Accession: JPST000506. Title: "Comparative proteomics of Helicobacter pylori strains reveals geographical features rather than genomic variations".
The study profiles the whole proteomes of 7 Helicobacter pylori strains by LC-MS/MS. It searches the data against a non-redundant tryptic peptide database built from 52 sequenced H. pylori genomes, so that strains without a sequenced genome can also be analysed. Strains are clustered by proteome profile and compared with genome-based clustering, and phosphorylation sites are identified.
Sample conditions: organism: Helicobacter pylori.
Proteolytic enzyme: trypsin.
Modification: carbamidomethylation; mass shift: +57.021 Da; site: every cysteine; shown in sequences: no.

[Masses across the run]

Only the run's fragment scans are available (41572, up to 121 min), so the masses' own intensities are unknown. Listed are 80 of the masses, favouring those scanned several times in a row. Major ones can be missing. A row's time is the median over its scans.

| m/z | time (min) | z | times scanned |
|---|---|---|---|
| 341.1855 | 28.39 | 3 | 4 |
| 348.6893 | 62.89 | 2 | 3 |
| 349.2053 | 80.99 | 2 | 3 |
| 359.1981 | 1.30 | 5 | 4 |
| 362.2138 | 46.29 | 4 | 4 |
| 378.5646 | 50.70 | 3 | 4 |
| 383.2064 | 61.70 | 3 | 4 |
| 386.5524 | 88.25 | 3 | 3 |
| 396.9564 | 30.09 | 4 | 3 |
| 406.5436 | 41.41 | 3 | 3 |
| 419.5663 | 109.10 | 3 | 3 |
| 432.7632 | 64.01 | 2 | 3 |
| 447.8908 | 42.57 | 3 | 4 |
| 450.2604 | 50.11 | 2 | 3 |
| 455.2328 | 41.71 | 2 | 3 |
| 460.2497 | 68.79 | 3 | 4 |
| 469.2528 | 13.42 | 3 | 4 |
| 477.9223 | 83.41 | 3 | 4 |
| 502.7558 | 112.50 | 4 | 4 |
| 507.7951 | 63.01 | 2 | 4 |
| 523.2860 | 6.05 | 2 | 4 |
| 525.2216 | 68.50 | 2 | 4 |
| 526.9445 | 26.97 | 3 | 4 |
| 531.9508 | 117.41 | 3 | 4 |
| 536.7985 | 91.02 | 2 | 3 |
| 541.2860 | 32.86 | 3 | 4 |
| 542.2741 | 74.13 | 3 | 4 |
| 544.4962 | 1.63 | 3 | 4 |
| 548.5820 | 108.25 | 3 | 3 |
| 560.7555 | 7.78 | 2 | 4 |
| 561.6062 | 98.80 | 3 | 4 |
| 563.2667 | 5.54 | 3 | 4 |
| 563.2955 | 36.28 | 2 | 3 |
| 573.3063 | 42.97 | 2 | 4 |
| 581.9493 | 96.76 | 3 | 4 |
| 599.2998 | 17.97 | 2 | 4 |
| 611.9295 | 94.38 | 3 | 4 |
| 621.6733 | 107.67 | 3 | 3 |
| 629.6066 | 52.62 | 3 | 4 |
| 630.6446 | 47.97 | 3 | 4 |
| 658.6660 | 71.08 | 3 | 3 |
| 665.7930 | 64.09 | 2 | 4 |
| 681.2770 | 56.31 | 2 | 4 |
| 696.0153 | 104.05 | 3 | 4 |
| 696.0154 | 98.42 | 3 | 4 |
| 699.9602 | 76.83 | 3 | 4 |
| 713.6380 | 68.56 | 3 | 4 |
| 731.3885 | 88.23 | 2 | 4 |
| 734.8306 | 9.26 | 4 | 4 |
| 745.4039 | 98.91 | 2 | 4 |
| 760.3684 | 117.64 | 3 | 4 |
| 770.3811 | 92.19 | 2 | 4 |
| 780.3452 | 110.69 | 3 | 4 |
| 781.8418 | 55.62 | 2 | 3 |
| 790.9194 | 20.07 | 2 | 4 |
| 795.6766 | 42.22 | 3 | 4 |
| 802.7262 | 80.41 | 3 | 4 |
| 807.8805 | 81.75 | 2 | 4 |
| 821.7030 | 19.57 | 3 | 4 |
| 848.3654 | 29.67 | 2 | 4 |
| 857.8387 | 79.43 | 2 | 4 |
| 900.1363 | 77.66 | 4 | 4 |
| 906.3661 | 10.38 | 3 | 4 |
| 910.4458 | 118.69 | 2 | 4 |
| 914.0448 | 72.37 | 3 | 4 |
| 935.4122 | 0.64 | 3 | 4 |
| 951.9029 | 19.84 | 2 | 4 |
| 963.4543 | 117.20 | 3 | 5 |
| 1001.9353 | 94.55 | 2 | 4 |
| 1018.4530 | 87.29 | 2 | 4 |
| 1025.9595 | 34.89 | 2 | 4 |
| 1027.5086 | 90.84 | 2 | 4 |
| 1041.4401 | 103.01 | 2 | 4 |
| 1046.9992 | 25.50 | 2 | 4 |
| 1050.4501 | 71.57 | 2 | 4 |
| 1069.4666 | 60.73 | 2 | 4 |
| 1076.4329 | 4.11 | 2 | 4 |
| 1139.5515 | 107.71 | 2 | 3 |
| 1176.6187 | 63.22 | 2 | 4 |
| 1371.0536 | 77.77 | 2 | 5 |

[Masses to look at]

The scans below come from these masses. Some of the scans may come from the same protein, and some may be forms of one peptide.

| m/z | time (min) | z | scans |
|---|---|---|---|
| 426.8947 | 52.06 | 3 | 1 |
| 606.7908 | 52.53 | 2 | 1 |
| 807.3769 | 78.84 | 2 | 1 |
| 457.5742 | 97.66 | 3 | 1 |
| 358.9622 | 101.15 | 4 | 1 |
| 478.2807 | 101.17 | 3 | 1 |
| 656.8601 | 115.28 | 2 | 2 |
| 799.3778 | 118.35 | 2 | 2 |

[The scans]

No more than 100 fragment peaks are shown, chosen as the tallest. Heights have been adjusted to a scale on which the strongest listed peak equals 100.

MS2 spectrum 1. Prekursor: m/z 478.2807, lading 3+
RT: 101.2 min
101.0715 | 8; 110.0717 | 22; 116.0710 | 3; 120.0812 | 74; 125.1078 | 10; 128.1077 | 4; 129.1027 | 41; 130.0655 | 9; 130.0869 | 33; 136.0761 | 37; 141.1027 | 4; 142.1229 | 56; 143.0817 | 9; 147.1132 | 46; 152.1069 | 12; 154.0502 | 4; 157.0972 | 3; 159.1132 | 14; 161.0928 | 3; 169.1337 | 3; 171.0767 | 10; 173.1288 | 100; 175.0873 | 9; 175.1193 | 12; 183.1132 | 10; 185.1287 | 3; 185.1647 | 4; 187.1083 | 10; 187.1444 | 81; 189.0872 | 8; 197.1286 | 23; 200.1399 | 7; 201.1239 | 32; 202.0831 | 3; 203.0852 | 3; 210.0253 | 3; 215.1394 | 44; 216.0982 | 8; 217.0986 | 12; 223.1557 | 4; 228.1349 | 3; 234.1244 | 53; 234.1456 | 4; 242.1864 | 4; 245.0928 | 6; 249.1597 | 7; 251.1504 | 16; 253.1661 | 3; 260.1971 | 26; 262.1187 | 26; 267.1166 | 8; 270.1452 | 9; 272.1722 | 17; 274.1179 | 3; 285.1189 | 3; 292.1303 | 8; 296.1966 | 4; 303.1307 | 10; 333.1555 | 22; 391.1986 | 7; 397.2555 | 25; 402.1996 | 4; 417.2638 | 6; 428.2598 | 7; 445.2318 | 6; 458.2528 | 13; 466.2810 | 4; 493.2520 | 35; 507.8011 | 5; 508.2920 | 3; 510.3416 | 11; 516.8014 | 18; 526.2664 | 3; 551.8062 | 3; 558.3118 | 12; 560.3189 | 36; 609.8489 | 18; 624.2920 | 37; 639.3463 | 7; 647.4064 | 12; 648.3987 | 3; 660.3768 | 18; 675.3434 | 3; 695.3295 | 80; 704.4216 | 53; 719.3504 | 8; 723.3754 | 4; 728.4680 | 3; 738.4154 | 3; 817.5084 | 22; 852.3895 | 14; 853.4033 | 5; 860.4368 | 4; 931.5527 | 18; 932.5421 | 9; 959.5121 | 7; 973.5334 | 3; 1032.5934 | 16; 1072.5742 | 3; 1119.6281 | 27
Fragment assignments: 147.11 is y1, 260.20 is y2, 397.26 is y3, 510.34 is y4, 647.41 is y5, 704.42 is y6, 817.51 is y7, 931.55 is y8, 466.28 is y8²⁺, 1032.59 is y9, 516.80 is y9²⁺, 1119.63 is y10, 560.32 is y10²⁺, 609.85 is y11²⁺, 660.38 is y12²⁺, 215.14 is b2, 129.10 is y1-H2O, 130.09 is y1-NH3, 242.19 is y2-H2O, 507.80 is y9-H2O²⁺, 508.29 is y9-NH3²⁺, 551.81 is y10-NH3²⁺, 197.13 is b2-H2O, 296.20 is b3-H2O, 187.14 is a2, 285.12 is internal STN-H2O, 303.13 is internal STN, 402.20 is internal VSTN, 445.23 is internal GHLH, 110.07 is imm H
Best hit: ITVSTNLGHLHIK
Conf.: 99%
Runners-up: none found
From: Efflux RND transporter permease subunit (F7218_04310, A0A7K1P072)
Likely also present: NFAMGFNR [z=2] - 175.12 is y1, 262.12 is b2, 333.16 is b3, 493.25 is y4, 624.29 is y5, 695.33 is y6

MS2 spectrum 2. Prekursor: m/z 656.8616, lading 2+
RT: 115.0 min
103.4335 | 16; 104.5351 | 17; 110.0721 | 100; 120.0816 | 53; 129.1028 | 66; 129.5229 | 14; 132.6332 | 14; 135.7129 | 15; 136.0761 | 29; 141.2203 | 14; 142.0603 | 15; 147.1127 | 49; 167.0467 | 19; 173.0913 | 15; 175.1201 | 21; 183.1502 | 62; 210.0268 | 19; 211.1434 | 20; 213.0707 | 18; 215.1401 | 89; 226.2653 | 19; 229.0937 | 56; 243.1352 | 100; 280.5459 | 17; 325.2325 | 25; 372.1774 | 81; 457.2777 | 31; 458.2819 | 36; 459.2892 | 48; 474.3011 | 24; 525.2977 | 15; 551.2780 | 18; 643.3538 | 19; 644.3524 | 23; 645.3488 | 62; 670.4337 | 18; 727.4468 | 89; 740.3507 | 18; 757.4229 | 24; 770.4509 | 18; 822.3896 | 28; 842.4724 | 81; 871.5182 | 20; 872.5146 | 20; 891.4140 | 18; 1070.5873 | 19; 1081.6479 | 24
Fragment assignments: 175.12 is y1, 474.30 is y4, 670.43 is y6, 727.45 is y7, 842.47 is y8, 1070.59 is y10, 243.14 is b2, 372.18 is b3, 740.35 is b7, 457.28 is y4-NH3, 215.14 is a2
Best hit: IEEVDGPVSIVR
Conf.: 99%
Runners-up: none found
From: Efflux RND transporter permease subunit (F7218_04310, A0A7K1P072)

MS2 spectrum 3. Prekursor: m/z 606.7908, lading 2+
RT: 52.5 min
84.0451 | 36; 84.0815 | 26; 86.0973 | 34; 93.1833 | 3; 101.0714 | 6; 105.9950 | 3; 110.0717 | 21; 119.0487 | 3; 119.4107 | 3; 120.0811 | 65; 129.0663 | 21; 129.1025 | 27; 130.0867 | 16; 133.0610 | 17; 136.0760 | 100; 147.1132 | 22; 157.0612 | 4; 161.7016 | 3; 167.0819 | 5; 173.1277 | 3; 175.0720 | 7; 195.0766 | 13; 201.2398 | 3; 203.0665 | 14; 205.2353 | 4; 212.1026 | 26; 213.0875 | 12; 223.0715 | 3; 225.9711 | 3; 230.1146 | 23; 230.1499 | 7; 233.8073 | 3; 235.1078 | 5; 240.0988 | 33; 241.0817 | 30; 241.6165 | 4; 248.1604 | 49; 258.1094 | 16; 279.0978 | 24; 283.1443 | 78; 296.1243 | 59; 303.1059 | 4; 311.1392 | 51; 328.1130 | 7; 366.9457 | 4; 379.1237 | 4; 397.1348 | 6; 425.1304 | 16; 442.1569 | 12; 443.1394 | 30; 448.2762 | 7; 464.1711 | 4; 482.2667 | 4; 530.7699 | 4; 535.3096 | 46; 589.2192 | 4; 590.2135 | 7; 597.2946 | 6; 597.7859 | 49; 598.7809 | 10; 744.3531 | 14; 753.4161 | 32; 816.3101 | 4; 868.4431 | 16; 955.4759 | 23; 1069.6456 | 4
Fragment assignments: 147.11 is y1, 248.16 is y2, 448.28 is y4, 535.31 is y5, 753.42 is y7, 868.44 is y8, 955.48 is y9, 258.11 is b2, 129.10 is y1-H2O, 130.09 is y1-NH3, 230.15 is y2-H2O, 240.10 is b2-H2O, 241.08 is b2-NH3, 328.11 is b3-NH3, 442.16 is b4-H2O, 443.14 is b4-NH3, 590.21 is b5-NH3, 101.07 is a1, 230.11 is a2, 597.79 is precursor-H2O²⁺, 157.06 is internal SS-H2O, 175.07 is internal SS, 203.07 is internal SD, 84.05 is imm E-H2O, 84.08 is imm K-NH3, 86.10 is imm L/I, 120.08 is imm F
Best hit: QESDFASSITK
Conf.: 99%
Runners-up: none found
From: Efflux RND transporter permease subunit (F7218_04310, A0A7K1P072)

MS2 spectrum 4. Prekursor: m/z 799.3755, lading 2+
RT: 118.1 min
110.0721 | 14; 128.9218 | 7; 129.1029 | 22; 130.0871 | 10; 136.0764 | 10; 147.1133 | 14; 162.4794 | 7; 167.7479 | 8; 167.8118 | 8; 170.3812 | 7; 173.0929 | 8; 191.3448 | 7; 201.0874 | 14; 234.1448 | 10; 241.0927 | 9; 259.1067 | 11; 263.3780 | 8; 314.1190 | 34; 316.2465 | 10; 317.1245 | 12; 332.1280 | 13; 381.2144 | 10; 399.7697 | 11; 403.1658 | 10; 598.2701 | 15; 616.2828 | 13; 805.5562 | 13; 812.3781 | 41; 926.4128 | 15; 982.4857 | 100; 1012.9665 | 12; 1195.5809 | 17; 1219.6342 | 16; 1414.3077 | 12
Fragment assignments: 147.11 is y1, 234.14 is y2, 381.21 is y3, 812.38 is y7, 982.49 is y9, 201.09 is b2, 332.13 is b3, 403.17 is b4, 616.28 is b6, 129.10 is y1-H2O, 130.09 is y1-NH3, 314.12 is b3-H2O, 598.27 is b6-H2O, 173.09 is a2
Best hit: EAMANVGITSNEFSK
Conf.: 90%
Runners-up: none found
From: Efflux RND transporter permease subunit (F7218_04310, A0A7K1P072)

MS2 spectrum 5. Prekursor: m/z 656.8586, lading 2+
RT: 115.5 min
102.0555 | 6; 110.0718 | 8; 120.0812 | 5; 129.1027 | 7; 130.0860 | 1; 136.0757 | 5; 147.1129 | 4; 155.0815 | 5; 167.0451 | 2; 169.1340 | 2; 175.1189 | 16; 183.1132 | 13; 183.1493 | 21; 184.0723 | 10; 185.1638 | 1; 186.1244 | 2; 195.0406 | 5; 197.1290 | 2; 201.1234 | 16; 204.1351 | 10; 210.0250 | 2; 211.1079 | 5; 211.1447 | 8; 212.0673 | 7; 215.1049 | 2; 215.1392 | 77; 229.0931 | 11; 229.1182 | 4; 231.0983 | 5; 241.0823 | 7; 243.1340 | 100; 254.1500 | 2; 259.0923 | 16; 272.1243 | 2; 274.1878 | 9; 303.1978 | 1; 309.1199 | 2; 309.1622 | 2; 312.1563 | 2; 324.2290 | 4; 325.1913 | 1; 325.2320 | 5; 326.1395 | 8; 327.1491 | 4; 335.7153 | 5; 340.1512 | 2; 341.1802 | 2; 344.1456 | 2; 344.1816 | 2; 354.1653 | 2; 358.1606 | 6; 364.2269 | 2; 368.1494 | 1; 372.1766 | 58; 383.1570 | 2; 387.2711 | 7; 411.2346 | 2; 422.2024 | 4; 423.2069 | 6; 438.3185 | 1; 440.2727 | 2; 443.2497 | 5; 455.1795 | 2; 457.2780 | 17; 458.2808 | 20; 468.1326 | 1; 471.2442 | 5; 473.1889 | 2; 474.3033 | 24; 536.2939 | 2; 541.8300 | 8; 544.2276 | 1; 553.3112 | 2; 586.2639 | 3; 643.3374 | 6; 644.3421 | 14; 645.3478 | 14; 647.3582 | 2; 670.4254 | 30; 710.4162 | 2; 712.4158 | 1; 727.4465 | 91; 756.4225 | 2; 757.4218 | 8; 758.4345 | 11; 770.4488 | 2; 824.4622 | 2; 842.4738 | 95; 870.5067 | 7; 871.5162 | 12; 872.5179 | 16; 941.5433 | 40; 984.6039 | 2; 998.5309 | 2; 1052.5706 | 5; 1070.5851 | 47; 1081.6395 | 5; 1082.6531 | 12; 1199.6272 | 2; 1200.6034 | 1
The same precursor as scan 2. The peaks in common include that scan's b2, b3, y1, y4, y6, y7, y8 and y10.
Fragment assignments: 175.12 is y1, 274.19 is y2, 387.27 is y3, 474.30 is y4, 670.43 is y6, 335.72 is y6²⁺, 727.45 is y7, 364.23 is y7²⁺, 842.47 is y8, 941.54 is y9, 1070.59 is y10, 1199.63 is y11, 243.13 is b2, 372.18 is b3, 471.24 is b4, 457.28 is y4-NH3, 710.42 is y7-NH3, 824.46 is y8-H2O, 1052.57 is y10-H2O, 354.17 is b3-H2O, 215.14 is a2, 344.18 is a3, 443.25 is a4, 155.08 is internal GP, 169.13 is internal PV-CO, 183.11 is internal SI-H2O, 197.13 is internal PV, 201.12 is internal SI, 211.11 is internal EV-H2O, 215.10 is internal VD, 229.12 is internal EV, 231.10 is internal EE-CO, 241.08 is internal EE-H2O, 254.15 is internal GPV, 259.09 is internal EE, 272.12 is internal VDG, 340.15 is internal EEV-H2O, 341.18 is internal GPVS, 344.15 is internal EVD, 358.16 is internal EEV, 473.19 is internal EEVD, 102.06 is imm E
Best hit: IEEVDGPVSIVR
Conf.: 99%
Runners-up: none found
From: Efflux RND transporter permease subunit (F7218_04310, A0A7K1P072)

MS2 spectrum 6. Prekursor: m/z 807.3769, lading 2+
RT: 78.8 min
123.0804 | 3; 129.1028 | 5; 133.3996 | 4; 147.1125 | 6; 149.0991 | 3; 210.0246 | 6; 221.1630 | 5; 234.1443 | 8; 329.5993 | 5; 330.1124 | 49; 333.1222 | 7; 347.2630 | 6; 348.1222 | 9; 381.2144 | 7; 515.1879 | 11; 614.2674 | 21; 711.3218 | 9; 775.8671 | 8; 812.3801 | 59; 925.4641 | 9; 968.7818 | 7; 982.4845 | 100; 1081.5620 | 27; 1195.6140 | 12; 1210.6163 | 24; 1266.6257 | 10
Compared with scan 4, this peptide measures about 16.00 Da heavier. Recurring here: scan 4's y1, y2, y3, y7 and y9. Moved by the same mass: that scan's b3 to 348.12.
Fragment assignments: 147.11 is y1, 234.14 is y2, 381.21 is y3, 711.32 is y6, 812.38 is y7, 925.46 is y8, 982.48 is y9, 1081.56 is y10, 1195.61 is y11, 1266.63 is y12, 348.12 is b3, 129.10 is y1-H2O, 330.11 is b3-H2O, 515.19 is b5-H2O, 614.27 is b6-H2O, 333.12 is internal M(ox)AN
Best hit: EAM(ox)ANVGITSNEFSK
Conf.: 99%
Runners-up: none found
From: Efflux RND transporter permease subunit (F7218_04310, A0A7K1P072)

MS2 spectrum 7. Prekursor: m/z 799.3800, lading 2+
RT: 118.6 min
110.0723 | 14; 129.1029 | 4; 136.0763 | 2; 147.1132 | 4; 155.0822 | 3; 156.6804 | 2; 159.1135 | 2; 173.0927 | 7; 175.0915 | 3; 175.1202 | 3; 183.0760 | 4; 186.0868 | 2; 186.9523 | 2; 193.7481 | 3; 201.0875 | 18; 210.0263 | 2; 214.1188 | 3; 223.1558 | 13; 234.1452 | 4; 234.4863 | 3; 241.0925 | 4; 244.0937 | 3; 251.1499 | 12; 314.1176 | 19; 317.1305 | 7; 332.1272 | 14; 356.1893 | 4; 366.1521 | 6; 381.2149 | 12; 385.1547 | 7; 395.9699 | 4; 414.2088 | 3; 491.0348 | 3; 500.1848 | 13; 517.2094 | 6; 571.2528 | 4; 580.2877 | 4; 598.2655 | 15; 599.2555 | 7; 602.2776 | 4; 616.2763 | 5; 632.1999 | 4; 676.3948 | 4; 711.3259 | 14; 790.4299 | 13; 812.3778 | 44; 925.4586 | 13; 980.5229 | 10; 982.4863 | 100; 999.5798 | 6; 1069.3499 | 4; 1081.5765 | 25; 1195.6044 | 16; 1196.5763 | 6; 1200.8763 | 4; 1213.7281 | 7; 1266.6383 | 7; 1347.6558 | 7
The same precursor as scan 4. Shared peaks include scan 4's b2, b3, b6, y1, y2, y3, y7 and y9.
Fragment assignments: 147.11 is y1, 234.15 is y2, 381.21 is y3, 711.33 is y6, 812.38 is y7, 925.46 is y8, 982.49 is y9, 1195.60 is y11, 1266.64 is y12, 201.09 is b2, 332.13 is b3, 517.21 is b5, 616.28 is b6, 129.10 is y1-H2O, 183.08 is b2-H2O, 314.12 is b3-H2O, 385.15 is b4-H2O, 500.18 is b5-NH3, 598.27 is b6-H2O, 599.26 is b6-NH3, 173.09 is a2, 186.09 is internal AN, 214.12 is internal NV, 244.09 is internal NE, 317.13 is internal MAN
Best hit: EAMANVGITSNEFSK
Conf.: 99%
Runners-up: none found
From: Efflux RND transporter permease subunit (F7218_04310, A0A7K1P072)

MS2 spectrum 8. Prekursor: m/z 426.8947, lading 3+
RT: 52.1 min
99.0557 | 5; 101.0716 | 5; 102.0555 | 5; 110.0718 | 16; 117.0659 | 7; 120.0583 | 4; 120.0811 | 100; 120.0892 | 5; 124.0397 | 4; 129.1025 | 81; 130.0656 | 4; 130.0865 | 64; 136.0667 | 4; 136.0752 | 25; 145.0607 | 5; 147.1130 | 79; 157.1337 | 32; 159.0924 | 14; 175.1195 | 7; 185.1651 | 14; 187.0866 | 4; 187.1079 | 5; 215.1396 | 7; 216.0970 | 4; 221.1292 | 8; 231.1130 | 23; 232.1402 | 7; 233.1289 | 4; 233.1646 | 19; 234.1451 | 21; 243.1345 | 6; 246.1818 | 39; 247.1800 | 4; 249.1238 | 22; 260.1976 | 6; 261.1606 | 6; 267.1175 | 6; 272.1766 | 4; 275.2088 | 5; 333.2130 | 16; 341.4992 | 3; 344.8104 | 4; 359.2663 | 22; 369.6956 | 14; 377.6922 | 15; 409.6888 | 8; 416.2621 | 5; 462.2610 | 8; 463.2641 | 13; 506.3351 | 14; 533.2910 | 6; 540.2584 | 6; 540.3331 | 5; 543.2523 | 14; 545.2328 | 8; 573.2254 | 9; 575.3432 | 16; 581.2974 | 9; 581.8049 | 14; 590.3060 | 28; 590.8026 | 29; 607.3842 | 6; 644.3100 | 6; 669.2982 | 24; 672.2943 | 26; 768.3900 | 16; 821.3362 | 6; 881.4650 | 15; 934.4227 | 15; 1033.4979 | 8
Fragment assignments: 147.11 is y1, 246.18 is y2, 359.27 is y3, 506.34 is y4, 607.38 is y5, 590.31 is y10²⁺, 543.25 is b5, 672.29 is b6, 1033.50 is b9, 129.10 is y1-H2O, 130.09 is y1-NH3, 581.30 is y10-H2O²⁺, 187.11 is a2, 102.06 is imm E, 120.08 is imm F, 590.80 is y10²⁺ isotope
Best hit: VDRDGETFLVK
Conf.: 99%
Runners-up: none found
From: Efflux RND transporter permease subunit (F7218_04310, A0A7K1P072)

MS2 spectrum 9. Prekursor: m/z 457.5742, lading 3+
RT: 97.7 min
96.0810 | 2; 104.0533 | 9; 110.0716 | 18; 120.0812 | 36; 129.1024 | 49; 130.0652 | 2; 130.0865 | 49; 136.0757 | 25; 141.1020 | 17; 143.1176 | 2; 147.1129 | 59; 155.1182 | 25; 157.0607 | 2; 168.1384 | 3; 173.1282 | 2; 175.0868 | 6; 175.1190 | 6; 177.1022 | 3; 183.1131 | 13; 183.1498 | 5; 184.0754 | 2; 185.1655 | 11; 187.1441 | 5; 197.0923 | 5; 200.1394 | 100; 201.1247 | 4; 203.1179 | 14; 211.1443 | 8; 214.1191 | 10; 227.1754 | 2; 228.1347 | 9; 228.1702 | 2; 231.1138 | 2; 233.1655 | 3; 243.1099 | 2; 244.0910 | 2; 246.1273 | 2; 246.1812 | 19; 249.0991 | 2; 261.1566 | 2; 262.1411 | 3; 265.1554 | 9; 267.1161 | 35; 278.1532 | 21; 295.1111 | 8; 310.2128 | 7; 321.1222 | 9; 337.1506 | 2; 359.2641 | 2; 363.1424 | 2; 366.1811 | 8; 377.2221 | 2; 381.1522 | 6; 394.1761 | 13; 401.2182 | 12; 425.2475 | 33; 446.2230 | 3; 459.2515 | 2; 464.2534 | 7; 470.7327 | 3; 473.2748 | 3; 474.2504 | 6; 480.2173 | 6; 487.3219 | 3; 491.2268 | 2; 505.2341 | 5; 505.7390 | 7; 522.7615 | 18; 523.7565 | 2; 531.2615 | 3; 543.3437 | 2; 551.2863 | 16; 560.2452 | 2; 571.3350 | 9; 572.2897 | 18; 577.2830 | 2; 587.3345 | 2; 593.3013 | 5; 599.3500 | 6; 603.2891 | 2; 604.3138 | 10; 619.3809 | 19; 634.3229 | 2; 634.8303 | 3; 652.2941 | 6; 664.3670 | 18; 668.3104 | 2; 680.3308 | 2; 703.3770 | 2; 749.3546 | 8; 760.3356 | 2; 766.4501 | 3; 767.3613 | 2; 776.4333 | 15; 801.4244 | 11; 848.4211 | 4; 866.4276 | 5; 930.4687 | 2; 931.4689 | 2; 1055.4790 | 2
Fragment assignments: 147.11 is y1, 278.15 is y2, 377.22 is y3, 464.25 is y4, 551.29 is y5, 664.37 is y6, 801.42 is y7, 401.22 is y7²⁺, 930.47 is y8, 522.76 is y9²⁺, 572.29 is y10²⁺, 228.13 is b2, 129.10 is y1-H2O, 130.09 is y1-NH3, 200.14 is a2, 363.14 is internal NEH-H2O, 381.15 is internal NEH, 480.22 is internal VNEH, 104.05 is imm M, 110.07 is imm H, 931.47 is y8 isotope
Best hit: NIVNEHLSSVMK
Conf.: 99%
Runners-up: none found
From: a variant or close relative of Efflux RND transporter permease subunit (F7218_04310, A0A7K1P072)

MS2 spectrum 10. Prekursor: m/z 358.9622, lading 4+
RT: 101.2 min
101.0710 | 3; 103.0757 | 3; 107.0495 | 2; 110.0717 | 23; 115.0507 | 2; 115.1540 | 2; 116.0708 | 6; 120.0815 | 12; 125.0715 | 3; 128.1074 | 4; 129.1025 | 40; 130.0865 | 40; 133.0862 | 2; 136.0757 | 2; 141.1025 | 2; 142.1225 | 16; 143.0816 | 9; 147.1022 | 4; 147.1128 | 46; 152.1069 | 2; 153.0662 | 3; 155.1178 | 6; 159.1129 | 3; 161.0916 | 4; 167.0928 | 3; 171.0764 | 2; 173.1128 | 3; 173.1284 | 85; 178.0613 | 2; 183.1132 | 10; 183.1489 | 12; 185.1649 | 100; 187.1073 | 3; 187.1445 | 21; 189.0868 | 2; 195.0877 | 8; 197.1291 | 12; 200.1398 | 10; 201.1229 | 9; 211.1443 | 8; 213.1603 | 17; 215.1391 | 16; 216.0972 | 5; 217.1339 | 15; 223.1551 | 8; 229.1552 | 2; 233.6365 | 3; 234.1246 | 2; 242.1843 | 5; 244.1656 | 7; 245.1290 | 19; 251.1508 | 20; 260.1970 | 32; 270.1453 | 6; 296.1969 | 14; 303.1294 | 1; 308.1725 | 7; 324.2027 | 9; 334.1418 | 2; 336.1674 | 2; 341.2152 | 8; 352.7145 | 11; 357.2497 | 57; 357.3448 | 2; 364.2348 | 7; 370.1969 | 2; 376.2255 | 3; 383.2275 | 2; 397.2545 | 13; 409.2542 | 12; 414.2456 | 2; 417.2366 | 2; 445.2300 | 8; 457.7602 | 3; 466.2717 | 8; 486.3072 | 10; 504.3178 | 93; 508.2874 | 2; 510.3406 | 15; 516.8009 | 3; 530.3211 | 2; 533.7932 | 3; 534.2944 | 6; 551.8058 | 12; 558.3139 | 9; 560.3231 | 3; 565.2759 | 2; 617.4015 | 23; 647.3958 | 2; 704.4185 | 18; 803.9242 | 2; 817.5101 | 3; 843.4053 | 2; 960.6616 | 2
The same neutral mass as scan 1, in a different charge state and at about the same time. The peaks in common include that scan's y3, y4, y5, y6, y7, y8²⁺, y9²⁺ and y10²⁺.
Fragment assignments: 147.11 is y1, 260.20 is y2, 397.25 is y3, 510.34 is y4, 647.40 is y5, 324.20 is y5²⁺, 704.42 is y6, 352.71 is y6²⁺, 817.51 is y7, 409.25 is y7²⁺, 466.27 is y8²⁺, 516.80 is y9²⁺, 560.32 is y10²⁺, 215.14 is b2, 129.10 is y1-H2O, 130.09 is y1-NH3, 242.18 is y2-H2O, 457.76 is y8-NH3²⁺, 508.29 is y9-NH3²⁺, 551.81 is y10-NH3²⁺, 197.13 is b2-H2O, 296.20 is b3-H2O, 383.23 is b4-H2O, 187.14 is a2, 303.13 is internal STN, 308.17 is internal LGH, 364.23 is internal LHI, 445.23 is internal GHLH, 110.07 is imm H
Best hit: ITVSTNLGHLHIK
Conf.: 99%
Runners-up: none found
From: Efflux RND transporter permease subunit (F7218_04310, A0A7K1P072)

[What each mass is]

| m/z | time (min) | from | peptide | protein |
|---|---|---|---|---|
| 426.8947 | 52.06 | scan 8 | VDRDGETFLVK | Efflux RND transporter permease subunit (A0A7K1P072) |
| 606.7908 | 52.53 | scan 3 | QESDFASSITK | Efflux RND transporter permease subunit (A0A7K1P072) |
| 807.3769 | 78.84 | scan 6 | EAM(ox)ANVGITSNEFSK | Efflux RND transporter permease subunit (A0A7K1P072) |
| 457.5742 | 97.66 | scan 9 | NIVNEHLSSVMK | a variant or close relative of Efflux RND transporter permease subunit (A0A7K1P072) |
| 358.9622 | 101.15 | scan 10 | ITVSTNLGHLHIK | Efflux RND transporter permease subunit (A0A7K1P072) |
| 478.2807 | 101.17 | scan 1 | ITVSTNLGHLHIK | Efflux RND transporter permease subunit (A0A7K1P072) |
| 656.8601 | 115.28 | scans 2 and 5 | IEEVDGPVSIVR | Efflux RND transporter permease subunit (A0A7K1P072) |
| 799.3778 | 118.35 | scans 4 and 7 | EAMANVGITSNEFSK | Efflux RND transporter permease subunit (A0A7K1P072) |

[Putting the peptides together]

- Scans 1, 2, 3, 4, 5, 6, 7, 8, 9 and 10: 6 peptides of Efflux RND transporter permease subunit (F7218_04310, A0A7K1P072) or of its close relatives.